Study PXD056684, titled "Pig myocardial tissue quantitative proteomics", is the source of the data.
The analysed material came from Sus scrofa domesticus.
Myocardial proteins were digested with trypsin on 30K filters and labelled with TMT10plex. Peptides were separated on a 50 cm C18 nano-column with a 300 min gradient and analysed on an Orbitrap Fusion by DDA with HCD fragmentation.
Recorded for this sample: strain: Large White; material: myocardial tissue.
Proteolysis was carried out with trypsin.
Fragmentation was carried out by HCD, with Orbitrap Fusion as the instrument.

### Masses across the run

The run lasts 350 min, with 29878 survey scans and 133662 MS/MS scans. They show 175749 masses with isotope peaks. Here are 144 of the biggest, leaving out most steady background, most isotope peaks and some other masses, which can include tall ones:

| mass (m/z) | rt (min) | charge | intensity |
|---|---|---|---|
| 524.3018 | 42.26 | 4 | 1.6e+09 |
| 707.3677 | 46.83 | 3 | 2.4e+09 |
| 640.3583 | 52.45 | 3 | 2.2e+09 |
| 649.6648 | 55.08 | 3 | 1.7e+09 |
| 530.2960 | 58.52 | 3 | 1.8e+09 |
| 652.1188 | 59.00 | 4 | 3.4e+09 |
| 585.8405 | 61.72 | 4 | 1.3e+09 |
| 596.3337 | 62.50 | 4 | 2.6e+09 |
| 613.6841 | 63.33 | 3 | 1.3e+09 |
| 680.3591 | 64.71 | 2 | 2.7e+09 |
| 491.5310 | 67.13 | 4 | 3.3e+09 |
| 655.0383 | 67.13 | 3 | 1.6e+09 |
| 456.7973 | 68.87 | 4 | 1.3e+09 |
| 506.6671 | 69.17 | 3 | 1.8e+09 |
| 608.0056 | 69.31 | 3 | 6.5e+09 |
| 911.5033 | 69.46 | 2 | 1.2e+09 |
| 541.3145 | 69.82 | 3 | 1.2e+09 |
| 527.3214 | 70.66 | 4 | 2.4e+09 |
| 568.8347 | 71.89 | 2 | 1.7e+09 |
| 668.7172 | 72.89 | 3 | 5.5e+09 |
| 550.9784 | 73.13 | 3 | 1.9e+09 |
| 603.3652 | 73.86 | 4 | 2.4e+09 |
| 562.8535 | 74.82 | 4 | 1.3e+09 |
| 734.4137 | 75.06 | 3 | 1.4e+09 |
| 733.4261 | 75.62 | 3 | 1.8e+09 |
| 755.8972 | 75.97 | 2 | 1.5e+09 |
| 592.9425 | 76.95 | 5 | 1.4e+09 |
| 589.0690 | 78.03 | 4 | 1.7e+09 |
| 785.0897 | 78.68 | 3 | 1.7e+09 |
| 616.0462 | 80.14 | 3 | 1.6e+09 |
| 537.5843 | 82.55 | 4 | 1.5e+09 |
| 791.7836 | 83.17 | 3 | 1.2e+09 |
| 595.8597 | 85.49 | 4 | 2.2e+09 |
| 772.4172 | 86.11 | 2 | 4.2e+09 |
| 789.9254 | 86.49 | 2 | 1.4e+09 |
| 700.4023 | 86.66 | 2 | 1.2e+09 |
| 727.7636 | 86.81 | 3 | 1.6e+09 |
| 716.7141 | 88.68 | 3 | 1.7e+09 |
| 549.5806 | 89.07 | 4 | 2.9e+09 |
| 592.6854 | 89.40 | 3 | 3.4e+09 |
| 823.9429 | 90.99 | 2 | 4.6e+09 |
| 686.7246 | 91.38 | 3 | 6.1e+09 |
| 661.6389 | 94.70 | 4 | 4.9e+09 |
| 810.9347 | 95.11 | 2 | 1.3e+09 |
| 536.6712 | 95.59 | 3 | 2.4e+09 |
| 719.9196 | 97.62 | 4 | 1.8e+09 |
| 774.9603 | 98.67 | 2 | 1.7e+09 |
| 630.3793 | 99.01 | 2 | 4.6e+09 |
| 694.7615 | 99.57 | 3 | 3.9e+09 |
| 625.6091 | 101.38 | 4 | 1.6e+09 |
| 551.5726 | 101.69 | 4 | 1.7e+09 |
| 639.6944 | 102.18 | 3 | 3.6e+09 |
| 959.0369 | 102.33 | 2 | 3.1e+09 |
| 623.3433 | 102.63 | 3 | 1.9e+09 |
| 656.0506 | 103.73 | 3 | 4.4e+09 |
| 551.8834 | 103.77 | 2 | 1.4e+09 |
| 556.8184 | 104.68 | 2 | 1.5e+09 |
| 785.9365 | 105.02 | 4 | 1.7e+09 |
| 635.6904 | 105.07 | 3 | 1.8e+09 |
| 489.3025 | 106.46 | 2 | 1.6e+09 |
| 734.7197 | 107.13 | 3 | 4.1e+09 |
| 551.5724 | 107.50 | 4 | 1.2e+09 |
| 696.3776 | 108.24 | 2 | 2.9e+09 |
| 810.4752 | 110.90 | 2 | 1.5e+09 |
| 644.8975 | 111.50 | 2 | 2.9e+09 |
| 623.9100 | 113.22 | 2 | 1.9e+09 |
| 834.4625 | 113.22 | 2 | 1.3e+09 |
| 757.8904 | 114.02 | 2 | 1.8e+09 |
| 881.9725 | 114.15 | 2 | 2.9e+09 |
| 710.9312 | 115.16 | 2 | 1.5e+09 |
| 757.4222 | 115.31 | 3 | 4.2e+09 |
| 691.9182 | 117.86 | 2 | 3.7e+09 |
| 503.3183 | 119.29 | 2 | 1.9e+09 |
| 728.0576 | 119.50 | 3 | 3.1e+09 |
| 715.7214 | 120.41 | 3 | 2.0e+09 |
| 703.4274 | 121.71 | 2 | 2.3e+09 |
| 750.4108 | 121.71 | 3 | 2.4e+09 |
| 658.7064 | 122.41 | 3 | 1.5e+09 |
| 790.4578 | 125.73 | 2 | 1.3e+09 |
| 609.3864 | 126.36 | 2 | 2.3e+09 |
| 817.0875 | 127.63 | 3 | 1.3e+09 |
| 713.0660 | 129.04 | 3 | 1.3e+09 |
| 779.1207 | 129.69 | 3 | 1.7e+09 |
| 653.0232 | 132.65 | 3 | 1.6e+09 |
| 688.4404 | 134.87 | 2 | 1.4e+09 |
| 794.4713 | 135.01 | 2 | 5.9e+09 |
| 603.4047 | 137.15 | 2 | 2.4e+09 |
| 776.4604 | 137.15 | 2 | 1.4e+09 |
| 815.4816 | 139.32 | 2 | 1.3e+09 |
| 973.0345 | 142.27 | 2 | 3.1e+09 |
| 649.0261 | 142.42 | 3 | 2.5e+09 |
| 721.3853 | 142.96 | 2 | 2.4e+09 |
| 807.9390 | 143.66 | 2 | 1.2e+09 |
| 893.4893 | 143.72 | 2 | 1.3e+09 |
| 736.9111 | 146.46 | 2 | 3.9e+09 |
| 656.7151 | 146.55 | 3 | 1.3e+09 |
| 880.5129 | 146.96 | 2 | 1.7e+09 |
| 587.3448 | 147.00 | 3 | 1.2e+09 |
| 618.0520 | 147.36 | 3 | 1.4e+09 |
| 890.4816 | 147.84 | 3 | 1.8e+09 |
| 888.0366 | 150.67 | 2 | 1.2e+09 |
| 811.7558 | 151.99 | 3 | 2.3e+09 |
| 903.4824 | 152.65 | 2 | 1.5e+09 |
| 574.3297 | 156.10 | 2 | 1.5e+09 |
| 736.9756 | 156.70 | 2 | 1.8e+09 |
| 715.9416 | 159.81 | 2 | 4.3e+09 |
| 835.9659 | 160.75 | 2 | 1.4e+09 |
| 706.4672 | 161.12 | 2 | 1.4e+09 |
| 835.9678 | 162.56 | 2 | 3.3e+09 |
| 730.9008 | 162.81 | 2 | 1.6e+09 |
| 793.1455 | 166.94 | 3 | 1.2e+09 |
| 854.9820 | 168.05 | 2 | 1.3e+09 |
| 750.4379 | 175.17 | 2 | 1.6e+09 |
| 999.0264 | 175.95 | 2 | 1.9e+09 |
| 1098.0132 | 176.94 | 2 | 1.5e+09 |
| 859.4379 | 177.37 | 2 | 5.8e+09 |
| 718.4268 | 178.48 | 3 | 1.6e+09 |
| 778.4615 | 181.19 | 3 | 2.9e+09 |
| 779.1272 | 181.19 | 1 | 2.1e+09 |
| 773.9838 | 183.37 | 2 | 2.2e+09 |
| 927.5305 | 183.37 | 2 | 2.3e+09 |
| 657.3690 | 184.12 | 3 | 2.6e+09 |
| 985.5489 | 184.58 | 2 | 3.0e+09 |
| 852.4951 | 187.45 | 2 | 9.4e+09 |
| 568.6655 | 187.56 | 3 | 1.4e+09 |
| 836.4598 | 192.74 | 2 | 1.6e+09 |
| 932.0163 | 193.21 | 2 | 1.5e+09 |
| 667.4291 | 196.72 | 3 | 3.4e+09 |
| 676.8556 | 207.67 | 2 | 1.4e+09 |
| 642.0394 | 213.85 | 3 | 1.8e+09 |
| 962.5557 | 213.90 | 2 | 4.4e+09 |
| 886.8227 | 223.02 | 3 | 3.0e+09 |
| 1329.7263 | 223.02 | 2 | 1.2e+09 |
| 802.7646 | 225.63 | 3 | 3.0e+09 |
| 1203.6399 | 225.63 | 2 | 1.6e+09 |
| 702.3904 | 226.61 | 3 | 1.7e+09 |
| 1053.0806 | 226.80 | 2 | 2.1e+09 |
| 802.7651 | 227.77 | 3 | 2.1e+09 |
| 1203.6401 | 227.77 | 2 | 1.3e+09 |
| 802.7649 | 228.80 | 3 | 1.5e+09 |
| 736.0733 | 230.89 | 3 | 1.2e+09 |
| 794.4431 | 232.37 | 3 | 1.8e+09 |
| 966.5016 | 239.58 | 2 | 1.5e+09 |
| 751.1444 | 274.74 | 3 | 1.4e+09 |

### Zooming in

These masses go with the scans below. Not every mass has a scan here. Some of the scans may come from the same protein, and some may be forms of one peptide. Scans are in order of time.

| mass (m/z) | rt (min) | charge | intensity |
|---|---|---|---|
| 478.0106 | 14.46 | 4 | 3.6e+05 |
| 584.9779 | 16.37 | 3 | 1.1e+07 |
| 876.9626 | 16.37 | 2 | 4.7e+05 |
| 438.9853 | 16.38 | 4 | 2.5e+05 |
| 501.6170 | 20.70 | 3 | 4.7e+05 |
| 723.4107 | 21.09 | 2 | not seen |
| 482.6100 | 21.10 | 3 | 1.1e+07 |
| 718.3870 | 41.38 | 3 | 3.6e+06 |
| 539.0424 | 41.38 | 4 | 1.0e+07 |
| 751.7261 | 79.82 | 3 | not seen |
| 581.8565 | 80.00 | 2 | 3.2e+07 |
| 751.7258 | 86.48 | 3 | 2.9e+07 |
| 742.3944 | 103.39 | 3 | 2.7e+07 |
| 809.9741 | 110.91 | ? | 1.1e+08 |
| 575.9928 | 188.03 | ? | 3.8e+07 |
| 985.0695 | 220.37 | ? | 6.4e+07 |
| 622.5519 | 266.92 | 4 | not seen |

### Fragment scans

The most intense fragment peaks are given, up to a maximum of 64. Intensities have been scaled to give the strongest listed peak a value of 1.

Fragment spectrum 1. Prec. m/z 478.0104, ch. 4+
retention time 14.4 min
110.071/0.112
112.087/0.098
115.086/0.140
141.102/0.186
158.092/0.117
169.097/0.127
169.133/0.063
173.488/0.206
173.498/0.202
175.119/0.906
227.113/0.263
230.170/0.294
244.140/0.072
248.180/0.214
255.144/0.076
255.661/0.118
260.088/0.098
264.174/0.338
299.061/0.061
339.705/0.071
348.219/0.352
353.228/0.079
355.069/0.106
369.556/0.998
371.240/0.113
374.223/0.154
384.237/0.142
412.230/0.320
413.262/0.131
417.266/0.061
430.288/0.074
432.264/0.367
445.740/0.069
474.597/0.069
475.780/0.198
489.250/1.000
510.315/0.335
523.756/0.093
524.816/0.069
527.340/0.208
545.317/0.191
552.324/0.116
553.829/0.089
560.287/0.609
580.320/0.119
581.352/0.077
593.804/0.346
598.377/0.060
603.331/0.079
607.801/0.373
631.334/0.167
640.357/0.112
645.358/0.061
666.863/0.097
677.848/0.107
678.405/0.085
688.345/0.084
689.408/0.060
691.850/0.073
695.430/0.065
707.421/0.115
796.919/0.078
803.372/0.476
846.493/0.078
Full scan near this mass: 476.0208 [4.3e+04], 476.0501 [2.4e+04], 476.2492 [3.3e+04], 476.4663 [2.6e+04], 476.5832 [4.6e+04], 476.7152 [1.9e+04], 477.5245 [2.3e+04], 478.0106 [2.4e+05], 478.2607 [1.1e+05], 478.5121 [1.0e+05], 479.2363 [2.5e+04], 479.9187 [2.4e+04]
Proposed sequence: (+229.16)-SGDAAGDSRPAPAPVRR (almost certain)
Source protein: Troponin I, cardiac muscle (A0A8D0ZJE9)
Peaks accounted for:
110.071/0.112 (n/a)
112.087/0.098 (immonium R-NH3)
115.086/0.140 (n/a)
141.102/0.186 (PA-CO internal)
158.092/0.117 (y1-NH3)
169.097/0.127 (PA internal)
169.133/0.063 (n/a)
173.488/0.206 (n/a)
173.498/0.202 (n/a)
175.119/0.906 (y1)
227.113/0.263 (n/a)
230.170/0.294 (cleaved tag)
244.140/0.072 (SR internal)
248.180/0.214 (n/a)
255.144/0.076 (n/a)
255.661/0.118 (y4-NH3²⁺)
260.088/0.098 (GDS internal)
264.174/0.338 (y4²⁺)
299.061/0.061 (n/a)
339.705/0.071 (y6-NH3²⁺)
348.219/0.352 (y6²⁺)
353.228/0.079 (PVR internal)
355.069/0.106 (n/a)
369.556/0.998 (y10³⁺)
371.240/0.113 (n/a)
374.223/0.154 (b2)
384.237/0.142 (n/a)
412.230/0.320 (SRPA internal)
413.262/0.131 (y3-NH3)
417.266/0.061 (n/a)
430.288/0.074 (y3)
432.264/0.367 (y8²⁺)
445.740/0.069 (n/a)
474.597/0.069 (n/a)
475.780/0.198 (n/a)
489.250/1.000 (b3)
510.315/0.335 (y9²⁺)
523.756/0.093 (b9²⁺)
524.816/0.069 (n/a)
527.340/0.208 (y4)
545.317/0.191 (y10-NH3²⁺)
552.324/0.116 (n/a)
553.829/0.089 (y10²⁺)
560.287/0.609 (b4)
580.320/0.119 (n/a)
581.352/0.077 (y5-NH3)
593.804/0.346 (n/a)
598.377/0.060 (y5)
603.331/0.079 (n/a)
607.801/0.373 (b11²⁺)
631.334/0.167 (n/a)
640.357/0.112 (n/a)
645.358/0.061 (n/a)
666.863/0.097 (y13-NH3²⁺)
677.848/0.107 (n/a)
678.405/0.085 (y6-NH3)
688.345/0.084 (b6)
689.408/0.060 (n/a)
691.850/0.073 (b13²⁺)
695.430/0.065 (y6)
707.421/0.115 (n/a)
796.919/0.078 (y16²⁺)
803.372/0.476 (b7)
846.493/0.078 (y8-NH3)

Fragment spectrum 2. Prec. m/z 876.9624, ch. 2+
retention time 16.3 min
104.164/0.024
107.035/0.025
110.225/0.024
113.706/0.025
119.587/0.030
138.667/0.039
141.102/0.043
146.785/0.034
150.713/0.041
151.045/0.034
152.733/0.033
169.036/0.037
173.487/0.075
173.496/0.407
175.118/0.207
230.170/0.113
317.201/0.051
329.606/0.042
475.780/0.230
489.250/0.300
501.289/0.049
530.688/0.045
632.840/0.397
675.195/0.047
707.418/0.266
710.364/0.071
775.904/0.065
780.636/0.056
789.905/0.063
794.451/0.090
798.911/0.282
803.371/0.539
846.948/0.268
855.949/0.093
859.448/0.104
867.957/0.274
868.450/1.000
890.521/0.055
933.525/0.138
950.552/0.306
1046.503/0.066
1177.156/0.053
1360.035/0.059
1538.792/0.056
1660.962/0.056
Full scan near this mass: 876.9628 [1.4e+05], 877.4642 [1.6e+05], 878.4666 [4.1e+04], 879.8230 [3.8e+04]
Compared with scan 1, this peptide measures about 156.10 Da lighter. Recurring here: that scan's b3, b7 and y1. Moved by the same mass, divided by the ion's charge: that scan's y10²⁺ to 475.780 (y9²⁺ here).
Proposed sequence: (+229.16)-SGDAAGDSRPAPAPVR (highly likely)
Source protein: Troponin I, cardiac muscle (A0A8D0ZJE9)
Peaks accounted for:
104.164/0.024 (n/a)
107.035/0.025 (n/a)
110.225/0.024 (n/a)
113.706/0.025 (n/a)
119.587/0.030 (n/a)
138.667/0.039 (n/a)
141.102/0.043 (n/a)
146.785/0.034 (n/a)
150.713/0.041 (n/a)
151.045/0.034 (n/a)
152.733/0.033 (n/a)
169.036/0.037 (n/a)
173.487/0.075 (n/a)
173.496/0.407 (n/a)
175.118/0.207 (y1)
230.170/0.113 (cleaved tag)
317.201/0.051 (b1)
329.606/0.042 (n/a)
475.780/0.230 (y9²⁺)
489.250/0.300 (b3)
501.289/0.049 (n/a)
530.688/0.045 (n/a)
632.840/0.397 (y13²⁺)
675.195/0.047 (n/a)
707.418/0.266 (y7)
710.364/0.071 (n/a)
775.904/0.065 (n/a)
780.636/0.056 (n/a)
789.905/0.063 (b15²⁺)
794.451/0.090 (n/a)
798.911/0.282 (n/a)
803.371/0.539 (b7)
846.948/0.268 (n/a)
855.949/0.093 (n/a)
859.448/0.104 (n/a)
867.957/0.274 (precursor-H2O²⁺)
868.450/1.000 (precursor-NH3²⁺)
890.521/0.055 (n/a)
933.525/0.138 (y9-NH3)
950.552/0.306 (y9)
1046.503/0.066 (b9)
1177.156/0.053 (n/a)
1360.035/0.059 (n/a)
1538.792/0.056 (n/a)
1660.962/0.056 (n/a)

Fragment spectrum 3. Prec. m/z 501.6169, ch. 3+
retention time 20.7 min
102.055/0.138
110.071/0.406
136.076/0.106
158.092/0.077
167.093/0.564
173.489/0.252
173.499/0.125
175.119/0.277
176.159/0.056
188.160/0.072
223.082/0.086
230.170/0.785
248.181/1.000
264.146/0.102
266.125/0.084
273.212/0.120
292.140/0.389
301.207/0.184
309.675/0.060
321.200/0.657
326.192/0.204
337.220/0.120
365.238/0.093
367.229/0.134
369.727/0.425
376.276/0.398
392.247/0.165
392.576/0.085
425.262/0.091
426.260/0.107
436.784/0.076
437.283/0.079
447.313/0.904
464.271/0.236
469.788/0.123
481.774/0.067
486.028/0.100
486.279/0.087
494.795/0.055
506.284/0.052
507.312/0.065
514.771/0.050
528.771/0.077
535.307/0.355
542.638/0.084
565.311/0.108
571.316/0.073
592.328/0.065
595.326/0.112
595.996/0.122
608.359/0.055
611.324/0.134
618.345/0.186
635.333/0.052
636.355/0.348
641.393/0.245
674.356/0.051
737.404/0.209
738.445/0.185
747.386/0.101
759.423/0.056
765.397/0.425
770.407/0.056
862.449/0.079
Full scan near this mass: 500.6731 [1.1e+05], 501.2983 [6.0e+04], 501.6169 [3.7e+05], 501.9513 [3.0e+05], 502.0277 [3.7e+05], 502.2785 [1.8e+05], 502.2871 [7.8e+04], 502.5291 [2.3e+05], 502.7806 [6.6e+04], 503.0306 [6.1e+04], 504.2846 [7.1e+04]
Proposed sequence: (+229.16)-AYATEPH(+57.02)AK(+229.16) (highly likely)
Source protein: Troponin I, cardiac muscle (A0A8D0ZJE9)
Peaks accounted for:
102.055/0.138 (immonium E)
110.071/0.406 (immonium H)
136.076/0.106 (immonium Y)
158.092/0.077 (n/a)
167.093/0.564 (n/a)
173.489/0.252 (n/a)
173.499/0.125 (n/a)
175.119/0.277 (n/a)
176.159/0.056 (n/a)
188.160/0.072 (n/a)
223.082/0.086 (n/a)
230.170/0.785 (cleaved tag)
248.181/1.000 (n/a)
264.146/0.102 (PH(+57.02)-CO internal)
266.125/0.084 (H(+57.02)A internal)
273.212/0.120 (a1)
292.140/0.389 (PH(+57.02) internal)
301.207/0.184 (b1)
309.675/0.060 (n/a)
321.200/0.657 (y3²⁺)
326.192/0.204 (n/a)
337.220/0.120 (n/a)
365.238/0.093 (n/a)
367.229/0.134 (n/a)
369.727/0.425 (y4²⁺)
376.276/0.398 (y1)
392.247/0.165 (n/a)
392.576/0.085 (n/a)
425.262/0.091 (n/a)
426.260/0.107 (n/a)
436.784/0.076 (n/a)
437.283/0.079 (n/a)
447.313/0.904 (y2)
464.271/0.236 (b2)
469.788/0.123 (n/a)
481.774/0.067 (n/a)
486.028/0.100 (n/a)
486.279/0.087 (n/a)
494.795/0.055 (n/a)
506.284/0.052 (n/a)
507.312/0.065 (a3)
514.771/0.050 (n/a)
528.771/0.077 (b7²⁺)
535.307/0.355 (b3)
542.638/0.084 (n/a)
565.311/0.108 (n/a)
571.316/0.073 (n/a)
592.328/0.065 (n/a)
595.326/0.112 (n/a)
595.996/0.122 (n/a)
608.359/0.055 (a4)
611.324/0.134 (n/a)
618.345/0.186 (b4-H2O)
635.333/0.052 (n/a)
636.355/0.348 (b4)
641.393/0.245 (y3)
674.356/0.051 (n/a)
737.404/0.209 (a5)
738.445/0.185 (y4)
747.386/0.101 (b5-H2O)
759.423/0.056 (n/a)
765.397/0.425 (b5)
770.407/0.056 (n/a)
862.449/0.079 (b6)

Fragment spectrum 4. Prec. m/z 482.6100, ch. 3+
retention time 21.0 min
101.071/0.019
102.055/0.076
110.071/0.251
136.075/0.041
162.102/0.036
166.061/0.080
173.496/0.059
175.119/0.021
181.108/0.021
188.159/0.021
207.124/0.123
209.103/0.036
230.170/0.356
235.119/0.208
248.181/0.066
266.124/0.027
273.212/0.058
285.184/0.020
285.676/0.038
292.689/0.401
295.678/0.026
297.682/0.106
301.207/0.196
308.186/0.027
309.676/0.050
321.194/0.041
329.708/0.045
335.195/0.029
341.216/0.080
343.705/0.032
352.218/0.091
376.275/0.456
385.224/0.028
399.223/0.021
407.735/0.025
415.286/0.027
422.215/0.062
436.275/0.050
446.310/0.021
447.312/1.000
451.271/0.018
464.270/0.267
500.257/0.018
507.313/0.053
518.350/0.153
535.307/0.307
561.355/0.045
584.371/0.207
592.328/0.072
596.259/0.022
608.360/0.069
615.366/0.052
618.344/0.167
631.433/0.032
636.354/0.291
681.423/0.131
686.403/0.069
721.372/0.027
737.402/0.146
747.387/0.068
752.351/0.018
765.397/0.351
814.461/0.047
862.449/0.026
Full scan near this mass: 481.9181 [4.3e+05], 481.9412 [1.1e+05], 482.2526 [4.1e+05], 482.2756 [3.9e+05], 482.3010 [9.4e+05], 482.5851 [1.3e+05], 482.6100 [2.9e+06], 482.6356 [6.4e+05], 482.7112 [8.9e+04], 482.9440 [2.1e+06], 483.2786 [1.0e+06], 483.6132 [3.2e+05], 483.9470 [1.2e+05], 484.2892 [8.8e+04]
Compared with scan 3, this peptide measures about 57.02 Da lighter. The peaks in common include scan 3's b1, b2, b3, b4, b5, b6, y1 and y2. Moved by the same mass, divided by the ion's charge: scan 3's b7²⁺ to 500.257, y3 to 584.371, y3²⁺ to 292.689, y4 to 681.423, y4²⁺ to 341.216.
Proposed sequence: (+229.16)-AYATEPHAK(+229.16) (almost certain)
Source protein: Troponin I, cardiac muscle (A0A8D0ZJE9)
Peaks accounted for:
101.071/0.019 (n/a)
102.055/0.076 (immonium E)
110.071/0.251 (immonium H)
136.075/0.041 (immonium Y)
162.102/0.036 (n/a)
166.061/0.080 (n/a)
173.496/0.059 (n/a)
175.119/0.021 (n/a)
181.108/0.021 (HA-CO internal)
188.159/0.021 (n/a)
207.124/0.123 (PH-CO internal)
209.103/0.036 (HA internal)
230.170/0.356 (cleaved tag)
235.119/0.208 (PH internal)
248.181/0.066 (n/a)
266.124/0.027 (n/a)
273.212/0.058 (a1)
285.184/0.020 (n/a)
285.676/0.038 (n/a)
292.689/0.401 (y3²⁺)
295.678/0.026 (n/a)
297.682/0.106 (n/a)
301.207/0.196 (b1)
308.186/0.027 (n/a)
309.676/0.050 (n/a)
321.194/0.041 (n/a)
329.708/0.045 (n/a)
335.195/0.029 (n/a)
341.216/0.080 (y4²⁺)
343.705/0.032 (n/a)
352.218/0.091 (n/a)
376.275/0.456 (y1)
385.224/0.028 (n/a)
399.223/0.021 (n/a)
407.735/0.025 (n/a)
415.286/0.027 (n/a)
422.215/0.062 (n/a)
436.275/0.050 (a2)
446.310/0.021 (n/a)
447.312/1.000 (y2)
451.271/0.018 (n/a)
464.270/0.267 (b2)
500.257/0.018 (b7²⁺)
507.313/0.053 (a3)
518.350/0.153 (n/a)
535.307/0.307 (b3)
561.355/0.045 (n/a)
584.371/0.207 (y3)
592.328/0.072 (n/a)
596.259/0.022 (n/a)
608.360/0.069 (a4)
615.366/0.052 (n/a)
618.344/0.167 (b4-H2O)
631.433/0.032 (n/a)
636.354/0.291 (b4)
681.423/0.131 (y4)
686.403/0.069 (n/a)
721.372/0.027 (n/a)
737.402/0.146 (a5)
747.387/0.068 (b5-H2O)
752.351/0.018 (n/a)
765.397/0.351 (b5)
814.461/0.047 (n/a)
862.449/0.026 (b6)

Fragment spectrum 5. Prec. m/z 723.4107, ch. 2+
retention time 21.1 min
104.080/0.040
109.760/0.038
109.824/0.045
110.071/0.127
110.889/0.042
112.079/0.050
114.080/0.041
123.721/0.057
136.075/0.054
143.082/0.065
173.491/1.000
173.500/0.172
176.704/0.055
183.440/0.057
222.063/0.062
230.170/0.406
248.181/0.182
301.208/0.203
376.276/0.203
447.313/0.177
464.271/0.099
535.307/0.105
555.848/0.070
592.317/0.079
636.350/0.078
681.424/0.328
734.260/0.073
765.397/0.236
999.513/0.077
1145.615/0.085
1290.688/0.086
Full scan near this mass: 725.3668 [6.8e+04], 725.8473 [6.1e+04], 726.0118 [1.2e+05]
Same neutral mass as scan 4, in a different charge state and at about the same time. Recurring here: that scan's b1, b2, b3, b4, b5, y1, y2 and y4.
Proposed sequence: (+229.16)-AYATEPHAK(+229.16) (almost certain)
Source protein: Troponin I, cardiac muscle (A0A8D0ZJE9)
Peaks accounted for:
104.080/0.040 (n/a)
109.760/0.038 (n/a)
109.824/0.045 (n/a)
110.071/0.127 (immonium H)
110.889/0.042 (n/a)
112.079/0.050 (n/a)
114.080/0.041 (n/a)
123.721/0.057 (n/a)
136.075/0.054 (immonium Y)
143.082/0.065 (n/a)
173.491/1.000 (n/a)
173.500/0.172 (n/a)
176.704/0.055 (n/a)
183.440/0.057 (n/a)
222.063/0.062 (n/a)
230.170/0.406 (cleaved tag)
248.181/0.182 (n/a)
301.208/0.203 (b1)
376.276/0.203 (y1)
447.313/0.177 (y2)
464.271/0.099 (b2)
535.307/0.105 (b3)
555.848/0.070 (n/a)
592.317/0.079 (n/a)
636.350/0.078 (b4)
681.424/0.328 (y4)
734.260/0.073 (n/a)
765.397/0.236 (b5)
999.513/0.077 (b7)
1145.615/0.085 (y8)
1290.688/0.086 (n/a)

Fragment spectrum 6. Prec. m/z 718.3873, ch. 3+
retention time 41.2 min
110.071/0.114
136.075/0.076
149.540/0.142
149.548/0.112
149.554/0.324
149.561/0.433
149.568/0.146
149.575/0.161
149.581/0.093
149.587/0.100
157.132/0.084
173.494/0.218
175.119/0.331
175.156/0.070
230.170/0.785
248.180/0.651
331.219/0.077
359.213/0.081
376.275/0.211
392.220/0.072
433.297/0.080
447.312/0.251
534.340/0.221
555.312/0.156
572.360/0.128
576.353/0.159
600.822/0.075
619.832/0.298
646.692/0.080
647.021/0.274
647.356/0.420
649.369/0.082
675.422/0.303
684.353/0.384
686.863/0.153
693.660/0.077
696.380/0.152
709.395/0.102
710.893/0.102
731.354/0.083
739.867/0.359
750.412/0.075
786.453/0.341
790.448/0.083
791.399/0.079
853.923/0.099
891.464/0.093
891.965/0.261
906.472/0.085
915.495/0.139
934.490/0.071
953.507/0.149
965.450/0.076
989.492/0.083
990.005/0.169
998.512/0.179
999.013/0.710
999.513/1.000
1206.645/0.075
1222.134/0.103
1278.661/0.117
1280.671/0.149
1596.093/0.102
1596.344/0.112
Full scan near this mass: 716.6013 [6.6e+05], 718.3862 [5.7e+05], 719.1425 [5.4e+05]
Proposed sequence: VDK(+229.16)VDEERYDVEAK(+229.16) (almost certain)
Source protein: a variant or close relative of Troponin I, cardiac muscle (A0A8D0ZJE9)
Peaks accounted for:
110.071/0.114 (n/a)
136.075/0.076 (immonium Y)
149.540/0.142 (n/a)
149.548/0.112 (n/a)
149.554/0.324 (n/a)
149.561/0.433 (n/a)
149.568/0.146 (n/a)
149.575/0.161 (n/a)
149.581/0.093 (n/a)
149.587/0.100 (n/a)
157.132/0.084 (n/a)
173.494/0.218 (n/a)
175.119/0.331 (n/a)
175.156/0.070 (n/a)
230.170/0.785 (cleaved tag)
248.180/0.651 (n/a)
331.219/0.077 (n/a)
359.213/0.081 (n/a)
376.275/0.211 (y1)
392.220/0.072 (n/a)
433.297/0.080 (n/a)
447.312/0.251 (y2)
534.340/0.221 (n/a)
555.312/0.156 (y7²⁺)
572.360/0.128 (b3)
576.353/0.159 (y3)
600.822/0.075 (b8²⁺)
619.832/0.298 (y8²⁺)
646.692/0.080 (n/a)
647.021/0.274 (y12³⁺)
647.356/0.420 (y12³⁺ M+1)
649.369/0.082 (n/a)
675.422/0.303 (y4)
684.353/0.384 (y9²⁺)
686.863/0.153 (n/a)
693.660/0.077 (n/a)
696.380/0.152 (n/a)
709.395/0.102 (n/a)
710.893/0.102 (n/a)
731.354/0.083 (b10-NH3²⁺)
739.867/0.359 (b10²⁺)
750.412/0.075 (n/a)
786.453/0.341 (b5)
790.448/0.083 (y5)
791.399/0.079 (y11²⁺)
853.923/0.099 (b12²⁺)
891.464/0.093 (n/a)
891.965/0.261 (n/a)
906.472/0.085 (n/a)
915.495/0.139 (b6)
934.490/0.071 (n/a)
953.507/0.149 (y6)
965.450/0.076 (n/a)
989.492/0.083 (n/a)
990.005/0.169 (n/a)
998.512/0.179 (n/a)
999.013/0.710 (n/a)
999.513/1.000 (n/a)
1206.645/0.075 (n/a)
1222.134/0.103 (n/a)
1278.661/0.117 (n/a)
1280.671/0.149 (n/a)
1596.093/0.102 (n/a)
1596.344/0.112 (n/a)

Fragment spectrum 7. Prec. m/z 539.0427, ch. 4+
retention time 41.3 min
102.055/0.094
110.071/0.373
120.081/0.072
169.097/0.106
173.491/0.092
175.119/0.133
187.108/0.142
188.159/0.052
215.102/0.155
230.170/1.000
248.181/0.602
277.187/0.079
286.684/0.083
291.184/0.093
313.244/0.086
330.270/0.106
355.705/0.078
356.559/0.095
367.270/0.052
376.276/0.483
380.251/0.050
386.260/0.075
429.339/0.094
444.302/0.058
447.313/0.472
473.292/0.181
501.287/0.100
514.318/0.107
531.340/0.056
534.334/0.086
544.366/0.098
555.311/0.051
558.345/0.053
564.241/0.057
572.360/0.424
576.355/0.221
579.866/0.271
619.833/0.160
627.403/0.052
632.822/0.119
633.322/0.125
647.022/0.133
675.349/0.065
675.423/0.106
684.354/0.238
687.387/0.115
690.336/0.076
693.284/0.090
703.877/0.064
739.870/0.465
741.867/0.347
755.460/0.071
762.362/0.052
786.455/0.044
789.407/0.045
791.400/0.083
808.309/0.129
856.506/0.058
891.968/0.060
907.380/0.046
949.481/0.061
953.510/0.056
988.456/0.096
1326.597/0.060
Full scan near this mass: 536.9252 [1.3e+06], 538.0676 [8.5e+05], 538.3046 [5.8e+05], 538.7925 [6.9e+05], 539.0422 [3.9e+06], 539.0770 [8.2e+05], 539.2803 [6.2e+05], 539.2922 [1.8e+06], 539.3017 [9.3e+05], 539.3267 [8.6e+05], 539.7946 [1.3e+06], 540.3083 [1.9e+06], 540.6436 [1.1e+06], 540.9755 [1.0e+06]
The same neutral mass as scan 6, in a different charge state and at about the same time. The peaks in common include scan 6's y3, y4, y6, y7²⁺, y8²⁺, y9²⁺, y11²⁺ and y12³⁺.
Proposed sequence: VDK(+229.16)VDEERYDVEAK(+229.16) (almost certain)
Source protein: a variant or close relative of Troponin I, cardiac muscle (A0A8D0ZJE9)
Peaks accounted for:
102.055/0.094 (immonium E)
110.071/0.373 (n/a)
120.081/0.072 (n/a)
169.097/0.106 (n/a)
173.491/0.092 (n/a)
175.119/0.133 (n/a)
187.108/0.142 (a2)
188.159/0.052 (n/a)
215.102/0.155 (b2)
230.170/1.000 (cleaved tag)
248.181/0.602 (n/a)
277.187/0.079 (n/a)
286.684/0.083 (b3²⁺)
291.184/0.093 (n/a)
313.244/0.086 (n/a)
330.270/0.106 (n/a)
355.705/0.078 (n/a)
356.559/0.095 (n/a)
367.270/0.052 (n/a)
376.276/0.483 (y1)
380.251/0.050 (n/a)
386.260/0.075 (n/a)
429.339/0.094 (n/a)
444.302/0.058 (n/a)
447.313/0.472 (y2)
473.292/0.181 (DK(+229.16) internal)
501.287/0.100 (n/a)
514.318/0.107 (n/a)
531.340/0.056 (n/a)
534.334/0.086 (n/a)
544.366/0.098 (a3)
555.311/0.051 (y7²⁺)
558.345/0.053 (y3-H2O)
564.241/0.057 (ERYD internal)
572.360/0.424 (b3)
576.355/0.221 (y3)
579.866/0.271 (n/a)
619.833/0.160 (y8²⁺)
627.403/0.052 (n/a)
632.822/0.119 (n/a)
633.322/0.125 (n/a)
647.022/0.133 (y12³⁺)
675.349/0.065 (y9-H2O²⁺)
675.423/0.106 (y4)
684.354/0.238 (y9²⁺)
687.387/0.115 (DK(+229.16)VD internal)
690.336/0.076 (n/a)
693.284/0.090 (n/a)
703.877/0.064 (n/a)
739.870/0.465 (b10²⁺)
741.867/0.347 (y10²⁺)
755.460/0.071 (n/a)
762.362/0.052 (n/a)
786.455/0.044 (b5)
789.407/0.045 (b11²⁺)
791.400/0.083 (y11²⁺)
808.309/0.129 (n/a)
856.506/0.058 (n/a)
891.968/0.060 (n/a)
907.380/0.046 (n/a)
949.481/0.061 (n/a)
953.510/0.056 (y6)
988.456/0.096 (n/a)
1326.597/0.060 (n/a)

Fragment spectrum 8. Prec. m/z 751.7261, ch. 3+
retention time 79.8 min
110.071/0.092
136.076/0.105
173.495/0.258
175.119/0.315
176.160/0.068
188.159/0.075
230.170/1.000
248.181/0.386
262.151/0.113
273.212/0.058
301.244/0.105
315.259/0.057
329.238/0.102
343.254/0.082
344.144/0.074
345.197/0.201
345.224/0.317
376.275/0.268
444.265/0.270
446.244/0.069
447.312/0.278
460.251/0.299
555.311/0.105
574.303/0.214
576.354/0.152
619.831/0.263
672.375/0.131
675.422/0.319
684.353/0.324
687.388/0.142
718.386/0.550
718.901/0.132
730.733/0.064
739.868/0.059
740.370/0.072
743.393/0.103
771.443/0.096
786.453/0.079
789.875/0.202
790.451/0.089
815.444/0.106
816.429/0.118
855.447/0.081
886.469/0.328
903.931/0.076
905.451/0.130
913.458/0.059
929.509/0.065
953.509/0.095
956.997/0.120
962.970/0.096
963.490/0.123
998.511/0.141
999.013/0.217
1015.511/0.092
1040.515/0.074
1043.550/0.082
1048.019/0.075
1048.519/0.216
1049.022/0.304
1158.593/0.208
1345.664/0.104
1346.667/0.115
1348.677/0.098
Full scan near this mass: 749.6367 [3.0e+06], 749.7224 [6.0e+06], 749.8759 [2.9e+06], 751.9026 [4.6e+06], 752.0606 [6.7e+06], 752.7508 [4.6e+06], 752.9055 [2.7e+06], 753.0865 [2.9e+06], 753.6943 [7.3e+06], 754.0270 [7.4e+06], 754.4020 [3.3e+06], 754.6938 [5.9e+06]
Against scan 7, the neutral mass is about 100.01 Da heavier. The peaks in common include that scan's y1, y2, y3, y4, y6, y7²⁺, y8²⁺ and y9²⁺. Moved by the same mass, divided by the ion's charge: that scan's b3 to 672.375, b5 to 886.469, b10²⁺ to 789.875.
Proposed sequence: (+229.16)-VDK(+100.02)VDEERYDVEAK(+229.16) (highly likely)
Source protein: a variant or close relative of Troponin I, cardiac muscle (A0A8D0ZJE9)
Peaks accounted for:
110.071/0.092 (n/a)
136.076/0.105 (immonium Y)
173.495/0.258 (n/a)
175.119/0.315 (n/a)
176.160/0.068 (n/a)
188.159/0.075 (n/a)
230.170/1.000 (cleaved tag)
248.181/0.386 (n/a)
262.151/0.113 (n/a)
273.212/0.058 (n/a)
301.244/0.105 (a1)
315.259/0.057 (n/a)
329.238/0.102 (b1)
343.254/0.082 (n/a)
344.144/0.074 (VDE internal)
345.197/0.201 (n/a)
345.224/0.317 (n/a)
376.275/0.268 (y1)
444.265/0.270 (b2)
446.244/0.069 (n/a)
447.312/0.278 (y2)
460.251/0.299 (n/a)
555.311/0.105 (y7²⁺)
574.303/0.214 (n/a)
576.354/0.152 (y3)
619.831/0.263 (y8²⁺)
672.375/0.131 (b3)
675.422/0.319 (y4)
684.353/0.324 (y9²⁺)
687.388/0.142 (n/a)
718.386/0.550 (n/a)
718.901/0.132 (n/a)
730.733/0.064 (n/a)
739.868/0.059 (n/a)
740.370/0.072 (n/a)
743.393/0.103 (n/a)
771.443/0.096 (b4)
786.453/0.079 (n/a)
789.875/0.202 (b10²⁺)
790.451/0.089 (y5)
815.444/0.106 (n/a)
816.429/0.118 (n/a)
855.447/0.081 (n/a)
886.469/0.328 (b5)
903.931/0.076 (b12²⁺)
905.451/0.130 (y12²⁺)
913.458/0.059 (n/a)
929.509/0.065 (n/a)
953.509/0.095 (y6)
956.997/0.120 (n/a)
962.970/0.096 (y13²⁺)
963.490/0.123 (n/a)
998.511/0.141 (n/a)
999.013/0.217 (n/a)
1015.511/0.092 (b6)
1040.515/0.074 (n/a)
1043.550/0.082 (n/a)
1048.019/0.075 (n/a)
1048.519/0.216 (n/a)
1049.022/0.304 (n/a)
1158.593/0.208 (n/a)
1345.664/0.104 (n/a)
1346.667/0.115 (n/a)
1348.677/0.098 (n/a)

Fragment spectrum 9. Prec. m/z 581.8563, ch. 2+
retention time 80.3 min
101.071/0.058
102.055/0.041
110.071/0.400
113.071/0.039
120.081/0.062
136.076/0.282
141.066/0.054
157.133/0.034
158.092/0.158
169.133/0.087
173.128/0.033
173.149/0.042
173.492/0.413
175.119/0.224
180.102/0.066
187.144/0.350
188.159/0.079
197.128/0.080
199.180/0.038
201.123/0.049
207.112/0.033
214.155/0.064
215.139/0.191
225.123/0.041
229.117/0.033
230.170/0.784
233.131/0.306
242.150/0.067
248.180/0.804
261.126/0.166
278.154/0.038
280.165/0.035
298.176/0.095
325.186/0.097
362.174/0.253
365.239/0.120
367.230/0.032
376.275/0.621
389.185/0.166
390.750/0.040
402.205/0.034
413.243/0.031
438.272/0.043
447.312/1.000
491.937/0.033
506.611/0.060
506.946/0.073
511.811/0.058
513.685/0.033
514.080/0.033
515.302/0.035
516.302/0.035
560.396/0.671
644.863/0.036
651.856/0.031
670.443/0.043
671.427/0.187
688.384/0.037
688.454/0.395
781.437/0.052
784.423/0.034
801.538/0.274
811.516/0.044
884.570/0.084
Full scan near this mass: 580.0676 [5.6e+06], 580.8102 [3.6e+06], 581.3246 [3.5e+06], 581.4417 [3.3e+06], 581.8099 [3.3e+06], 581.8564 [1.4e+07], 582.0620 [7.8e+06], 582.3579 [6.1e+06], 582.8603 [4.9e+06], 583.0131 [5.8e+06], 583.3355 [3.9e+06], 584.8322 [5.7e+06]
Proposed sequence: TLM(+15.99)LQIAK(+229.16) (almost certain)
Source protein: Troponin I, cardiac muscle (A0A8D0ZJE9)
Peaks accounted for:
101.071/0.058 (immonium Q)
102.055/0.041 (n/a)
110.071/0.400 (n/a)
113.071/0.039 (n/a)
120.081/0.062 (n/a)
136.076/0.282 (n/a)
141.066/0.054 (n/a)
157.133/0.034 (n/a)
158.092/0.158 (n/a)
169.133/0.087 (n/a)
173.128/0.033 (n/a)
173.149/0.042 (n/a)
173.492/0.413 (n/a)
175.119/0.224 (n/a)
180.102/0.066 (n/a)
187.144/0.350 (a2)
188.159/0.079 (n/a)
197.128/0.080 (b2-H2O)
199.180/0.038 (n/a)
201.123/0.049 (n/a)
207.112/0.033 (n/a)
214.155/0.064 (LQ-CO internal)
215.139/0.191 (b2)
225.123/0.041 (n/a)
229.117/0.033 (n/a)
230.170/0.784 (cleaved tag)
233.131/0.306 (LM(+15.99)-CO internal)
242.150/0.067 (LQ internal)
248.180/0.804 (n/a)
261.126/0.166 (LM(+15.99) internal)
278.154/0.038 (n/a)
280.165/0.035 (n/a)
298.176/0.095 (b3-CH4SO)
325.186/0.097 (n/a)
362.174/0.253 (b3)
365.239/0.120 (n/a)
367.230/0.032 (n/a)
376.275/0.621 (y1)
389.185/0.166 (M(+15.99)LQ internal)
390.750/0.040 (n/a)
402.205/0.034 (n/a)
413.243/0.031 (n/a)
438.272/0.043 (n/a)
447.312/1.000 (y2)
491.937/0.033 (n/a)
506.611/0.060 (n/a)
506.946/0.073 (n/a)
511.811/0.058 (n/a)
513.685/0.033 (n/a)
514.080/0.033 (n/a)
515.302/0.035 (n/a)
516.302/0.035 (n/a)
560.396/0.671 (y3)
644.863/0.036 (n/a)
651.856/0.031 (n/a)
670.443/0.043 (y4-H2O)
671.427/0.187 (y4-NH3)
688.384/0.037 (n/a)
688.454/0.395 (y4)
781.437/0.052 (n/a)
784.423/0.034 (n/a)
801.538/0.274 (y5)
811.516/0.044 (n/a)
884.570/0.084 (y6-CH4SO)

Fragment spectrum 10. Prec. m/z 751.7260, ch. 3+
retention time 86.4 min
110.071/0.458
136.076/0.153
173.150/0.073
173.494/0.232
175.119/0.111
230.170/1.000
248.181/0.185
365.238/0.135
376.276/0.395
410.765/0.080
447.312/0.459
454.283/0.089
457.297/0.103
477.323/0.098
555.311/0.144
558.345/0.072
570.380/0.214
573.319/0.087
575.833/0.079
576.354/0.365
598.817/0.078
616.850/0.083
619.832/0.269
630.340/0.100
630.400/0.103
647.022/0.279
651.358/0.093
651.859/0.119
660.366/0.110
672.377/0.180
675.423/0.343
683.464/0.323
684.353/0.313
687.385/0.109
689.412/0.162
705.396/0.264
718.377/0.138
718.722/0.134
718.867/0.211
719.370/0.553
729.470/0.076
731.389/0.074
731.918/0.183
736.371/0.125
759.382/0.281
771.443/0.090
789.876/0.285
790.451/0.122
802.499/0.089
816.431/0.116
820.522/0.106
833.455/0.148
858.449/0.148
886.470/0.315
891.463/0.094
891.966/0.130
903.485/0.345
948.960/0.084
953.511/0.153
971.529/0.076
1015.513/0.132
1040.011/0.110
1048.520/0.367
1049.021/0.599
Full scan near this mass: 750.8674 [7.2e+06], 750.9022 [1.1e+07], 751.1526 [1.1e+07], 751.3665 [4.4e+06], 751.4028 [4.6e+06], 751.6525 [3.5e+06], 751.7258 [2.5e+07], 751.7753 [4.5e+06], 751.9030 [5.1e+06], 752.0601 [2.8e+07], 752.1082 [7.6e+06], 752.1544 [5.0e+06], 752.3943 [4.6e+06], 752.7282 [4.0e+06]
The same precursor as scan 8, but 7 min later. The peaks in common include that scan's y2, y3, y4, y5, y6, y7²⁺, y8²⁺ and y9²⁺.
Proposed sequence: (+229.16)-VDK(+100.02)VDEERYDVEAK(+229.16) (highly likely)
Source protein: a variant or close relative of Troponin I, cardiac muscle (A0A8D0ZJE9)
Peaks accounted for:
110.071/0.458 (n/a)
136.076/0.153 (immonium Y)
173.150/0.073 (n/a)
173.494/0.232 (n/a)
175.119/0.111 (n/a)
230.170/1.000 (cleaved tag)
248.181/0.185 (n/a)
365.238/0.135 (n/a)
376.276/0.395 (y1)
410.765/0.080 (n/a)
447.312/0.459 (y2)
454.283/0.089 (n/a)
457.297/0.103 (n/a)
477.323/0.098 (n/a)
555.311/0.144 (y7²⁺)
558.345/0.072 (y3-H2O)
570.380/0.214 (n/a)
573.319/0.087 (n/a)
575.833/0.079 (n/a)
576.354/0.365 (y3)
598.817/0.078 (n/a)
616.850/0.083 (n/a)
619.832/0.269 (y8²⁺)
630.340/0.100 (n/a)
630.400/0.103 (n/a)
647.022/0.279 (n/a)
651.358/0.093 (n/a)
651.859/0.119 (n/a)
660.366/0.110 (n/a)
672.377/0.180 (b3)
675.423/0.343 (y4)
683.464/0.323 (n/a)
684.353/0.313 (y9²⁺)
687.385/0.109 (n/a)
689.412/0.162 (n/a)
705.396/0.264 (n/a)
718.377/0.138 (n/a)
718.722/0.134 (n/a)
718.867/0.211 (n/a)
719.370/0.553 (n/a)
729.470/0.076 (n/a)
731.389/0.074 (n/a)
731.918/0.183 (n/a)
736.371/0.125 (n/a)
759.382/0.281 (n/a)
771.443/0.090 (b4)
789.876/0.285 (b10²⁺)
790.451/0.122 (y5)
802.499/0.089 (n/a)
816.431/0.116 (n/a)
820.522/0.106 (n/a)
833.455/0.148 (n/a)
858.449/0.148 (n/a)
886.470/0.315 (b5)
891.463/0.094 (n/a)
891.966/0.130 (n/a)
903.485/0.345 (n/a)
948.960/0.084 (n/a)
953.511/0.153 (y6)
971.529/0.076 (n/a)
1015.513/0.132 (b6)
1040.011/0.110 (n/a)
1048.520/0.367 (n/a)
1049.021/0.599 (n/a)

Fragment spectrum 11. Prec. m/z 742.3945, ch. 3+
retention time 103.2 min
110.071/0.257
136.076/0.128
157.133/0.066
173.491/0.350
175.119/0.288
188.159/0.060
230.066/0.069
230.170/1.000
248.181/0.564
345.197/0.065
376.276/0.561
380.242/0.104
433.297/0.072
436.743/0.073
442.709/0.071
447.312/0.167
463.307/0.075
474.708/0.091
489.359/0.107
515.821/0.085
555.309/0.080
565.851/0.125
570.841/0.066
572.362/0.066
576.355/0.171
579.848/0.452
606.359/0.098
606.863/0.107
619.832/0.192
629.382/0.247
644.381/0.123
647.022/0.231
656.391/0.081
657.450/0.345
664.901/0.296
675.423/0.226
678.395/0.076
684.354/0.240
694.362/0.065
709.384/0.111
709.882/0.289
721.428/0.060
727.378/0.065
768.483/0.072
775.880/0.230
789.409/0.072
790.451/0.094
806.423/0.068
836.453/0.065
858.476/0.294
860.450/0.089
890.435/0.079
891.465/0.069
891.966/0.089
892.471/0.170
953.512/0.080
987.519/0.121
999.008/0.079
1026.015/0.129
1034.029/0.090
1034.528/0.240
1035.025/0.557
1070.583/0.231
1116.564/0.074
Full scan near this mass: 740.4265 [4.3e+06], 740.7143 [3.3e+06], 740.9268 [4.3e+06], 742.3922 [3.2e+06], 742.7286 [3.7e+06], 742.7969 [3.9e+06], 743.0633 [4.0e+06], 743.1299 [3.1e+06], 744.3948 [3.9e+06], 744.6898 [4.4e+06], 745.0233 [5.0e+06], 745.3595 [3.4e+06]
Relative to scan 7, the neutral mass is about 72.02 Da heavier. Shared peaks include that scan's y1, y2, y3, y4, y6, y7²⁺, y8²⁺ and y9²⁺. Shifted by that mass, divided by the ion's charge: that scan's b3 to 644.381, b5 to 858.476, b10²⁺ to 775.880.
Proposed sequence: (+229.16)-VDK(+72.02)VDEERYDVEAK(+229.16) (more likely than not)
Source protein: a variant or close relative of Troponin I, cardiac muscle (A0A8D0ZJE9), if the peptide is right
Peaks accounted for:
110.071/0.257 (n/a)
136.076/0.128 (immonium Y)
157.133/0.066 (n/a)
173.491/0.350 (n/a)
175.119/0.288 (n/a)
188.159/0.060 (n/a)
230.066/0.069 (n/a)
230.170/1.000 (cleaved tag)
248.181/0.564 (n/a)
345.197/0.065 (n/a)
376.276/0.561 (y1)
380.242/0.104 (n/a)
433.297/0.072 (n/a)
436.743/0.073 (n/a)
442.709/0.071 (n/a)
447.312/0.167 (y2)
463.307/0.075 (n/a)
474.708/0.091 (n/a)
489.359/0.107 (n/a)
515.821/0.085 (n/a)
555.309/0.080 (y7²⁺)
565.851/0.125 (n/a)
570.841/0.066 (n/a)
572.362/0.066 (n/a)
576.355/0.171 (y3)
579.848/0.452 (n/a)
606.359/0.098 (n/a)
606.863/0.107 (n/a)
619.832/0.192 (y8²⁺)
629.382/0.247 (n/a)
644.381/0.123 (b3)
647.022/0.231 (n/a)
656.391/0.081 (n/a)
657.450/0.345 (n/a)
664.901/0.296 (n/a)
675.423/0.226 (y4)
678.395/0.076 (n/a)
684.354/0.240 (y9²⁺)
694.362/0.065 (n/a)
709.384/0.111 (n/a)
709.882/0.289 (n/a)
721.428/0.060 (n/a)
727.378/0.065 (n/a)
768.483/0.072 (n/a)
775.880/0.230 (b10²⁺)
789.409/0.072 (n/a)
790.451/0.094 (y5)
806.423/0.068 (n/a)
836.453/0.065 (n/a)
858.476/0.294 (b5)
860.450/0.089 (n/a)
890.435/0.079 (n/a)
891.465/0.069 (y12²⁺)
891.966/0.089 (y12²⁺ M+1)
892.471/0.170 (y12²⁺ M+2)
953.512/0.080 (y6)
987.519/0.121 (b6)
999.008/0.079 (n/a)
1026.015/0.129 (n/a)
1034.029/0.090 (n/a)
1034.528/0.240 (n/a)
1035.025/0.557 (n/a)
1070.583/0.231 (n/a)
1116.564/0.074 (b7)

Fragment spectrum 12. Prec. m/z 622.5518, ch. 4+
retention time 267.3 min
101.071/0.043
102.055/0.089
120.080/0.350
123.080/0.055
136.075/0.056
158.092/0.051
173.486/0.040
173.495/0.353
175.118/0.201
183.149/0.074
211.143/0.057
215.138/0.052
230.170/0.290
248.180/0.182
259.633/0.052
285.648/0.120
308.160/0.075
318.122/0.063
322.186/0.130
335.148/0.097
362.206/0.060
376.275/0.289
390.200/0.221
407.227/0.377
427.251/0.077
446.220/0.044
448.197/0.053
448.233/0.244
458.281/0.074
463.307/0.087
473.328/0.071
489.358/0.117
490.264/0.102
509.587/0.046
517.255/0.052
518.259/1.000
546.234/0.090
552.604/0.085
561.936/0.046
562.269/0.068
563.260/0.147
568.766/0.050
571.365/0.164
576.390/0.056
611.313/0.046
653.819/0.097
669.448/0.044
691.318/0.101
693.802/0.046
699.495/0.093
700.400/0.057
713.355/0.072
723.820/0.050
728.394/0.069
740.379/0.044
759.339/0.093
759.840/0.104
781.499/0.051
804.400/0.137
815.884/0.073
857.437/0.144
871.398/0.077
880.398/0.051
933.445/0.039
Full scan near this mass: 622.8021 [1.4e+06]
Proposed sequence: (+229.16)-C(+57.02)QPLELAGLSFAELQDLC(+57.02)R plus a calcium ion in place of two protons (+37.947 Da), site not determined (highly likely)
Source protein: Troponin I, cardiac muscle (A0A8D0ZJE9)
Peaks accounted for:
101.071/0.043 (immonium Q)
102.055/0.089 (immonium E)
120.080/0.350 (immonium F)
123.080/0.055 (n/a)
136.075/0.056 (n/a)
158.092/0.051 (y1-NH3)
173.486/0.040 (n/a)
173.495/0.353 (n/a)
175.118/0.201 (y1)
183.149/0.074 (PL-CO internal)
211.143/0.057 (PL internal)
215.138/0.052 (n/a)
230.170/0.290 (cleaved tag)
248.180/0.182 (n/a)
259.633/0.052 (n/a)
285.648/0.120 (n/a)
308.160/0.075 (n/a)
318.122/0.063 (y2-NH3)
322.186/0.130 (n/a)
335.148/0.097 (y2)
362.206/0.060 (a1)
376.275/0.289 (n/a)
390.200/0.221 (b1)
407.227/0.377 (n/a)
427.251/0.077 (LELA internal)
446.220/0.044 (n/a)
448.197/0.053 (n/a)
448.233/0.244 (y3)
458.281/0.074 (n/a)
463.307/0.087 (n/a)
473.328/0.071 (n/a)
489.358/0.117 (n/a)
490.264/0.102 (a2)
509.587/0.046 (n/a)
517.255/0.052 (n/a)
518.259/1.000 (b2)
546.234/0.090 (y4-NH3)
552.604/0.085 (n/a)
561.936/0.046 (n/a)
562.269/0.068 (n/a)
563.260/0.147 (y4)
568.766/0.050 (n/a)
571.365/0.164 (n/a)
576.390/0.056 (n/a)
611.313/0.046 (n/a)
653.819/0.097 (n/a)
669.448/0.044 (n/a)
691.318/0.101 (y5)
693.802/0.046 (n/a)
699.495/0.093 (n/a)
700.400/0.057 (a4)
713.355/0.072 (n/a)
723.820/0.050 (y12²⁺)
728.394/0.069 (b4)
740.379/0.044 (n/a)
759.339/0.093 (y13²⁺)
759.840/0.104 (y13²⁺ M+1)
781.499/0.051 (n/a)
804.400/0.137 (y6)
815.884/0.073 (y14²⁺)
857.437/0.144 (b5)
871.398/0.077 (y15-H2O²⁺)
880.398/0.051 (y15²⁺)
933.445/0.039 (n/a)

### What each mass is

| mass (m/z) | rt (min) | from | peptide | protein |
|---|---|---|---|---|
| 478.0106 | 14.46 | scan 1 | (+229.16)-SGDAAGDSRPAPAPVRR | Troponin I, cardiac muscle (A0A8D0ZJE9) |
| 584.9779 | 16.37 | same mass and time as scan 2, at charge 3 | (+229.16)-SGDAAGDSRPAPAPVR | Troponin I, cardiac muscle (A0A8D0ZJE9) |
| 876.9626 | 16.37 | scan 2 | (+229.16)-SGDAAGDSRPAPAPVR | Troponin I, cardiac muscle (A0A8D0ZJE9) |
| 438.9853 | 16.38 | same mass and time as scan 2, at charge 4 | (+229.16)-SGDAAGDSRPAPAPVR | Troponin I, cardiac muscle (A0A8D0ZJE9) |
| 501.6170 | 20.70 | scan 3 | (+229.16)-AYATEPH(+57.02)AK(+229.16) | Troponin I, cardiac muscle (A0A8D0ZJE9) |
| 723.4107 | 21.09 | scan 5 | (+229.16)-AYATEPHAK(+229.16) | Troponin I, cardiac muscle (A0A8D0ZJE9) |
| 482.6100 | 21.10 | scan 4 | (+229.16)-AYATEPHAK(+229.16) | Troponin I, cardiac muscle (A0A8D0ZJE9) |
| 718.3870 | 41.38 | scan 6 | VDK(+229.16)VDEERYDVEAK(+229.16) | a variant or close relative of Troponin I, cardiac muscle (A0A8D0ZJE9) |
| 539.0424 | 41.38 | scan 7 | VDK(+229.16)VDEERYDVEAK(+229.16) | a variant or close relative of Troponin I, cardiac muscle (A0A8D0ZJE9) |
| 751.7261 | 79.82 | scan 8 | (+229.16)-VDK(+100.02)VDEERYDVEAK(+229.16) | a variant or close relative of Troponin I, cardiac muscle (A0A8D0ZJE9) |
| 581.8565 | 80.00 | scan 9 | TLM(+15.99)LQIAK(+229.16) | Troponin I, cardiac muscle (A0A8D0ZJE9) |
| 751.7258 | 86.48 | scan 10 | (+229.16)-VDK(+100.02)VDEERYDVEAK(+229.16) | a variant or close relative of Troponin I, cardiac muscle (A0A8D0ZJE9) |
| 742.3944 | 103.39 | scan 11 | (+229.16)-VDK(+72.02)VDEERYDVEAK(+229.16) (uncertain) | a variant or close relative of Troponin I, cardiac muscle (A0A8D0ZJE9), if the peptide is right |
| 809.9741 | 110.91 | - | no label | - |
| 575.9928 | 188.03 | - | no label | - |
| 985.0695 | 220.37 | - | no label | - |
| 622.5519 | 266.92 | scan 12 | (+229.16)-C(+57.02)QPLELAGLSFAELQDLC(+57.02)R and a calcium ion in place of two protons (+37.947 Da), position not fixed by the fragments | Troponin I, cardiac muscle (A0A8D0ZJE9) |

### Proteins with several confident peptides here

- Scans 1, 2, 3, 4, 5, 6, 7, 8, 9, 10 and 12: 6 peptides of Troponin I, cardiac muscle (A0A8D0ZJE9) or of its close relatives. Scan 11 may belong here too.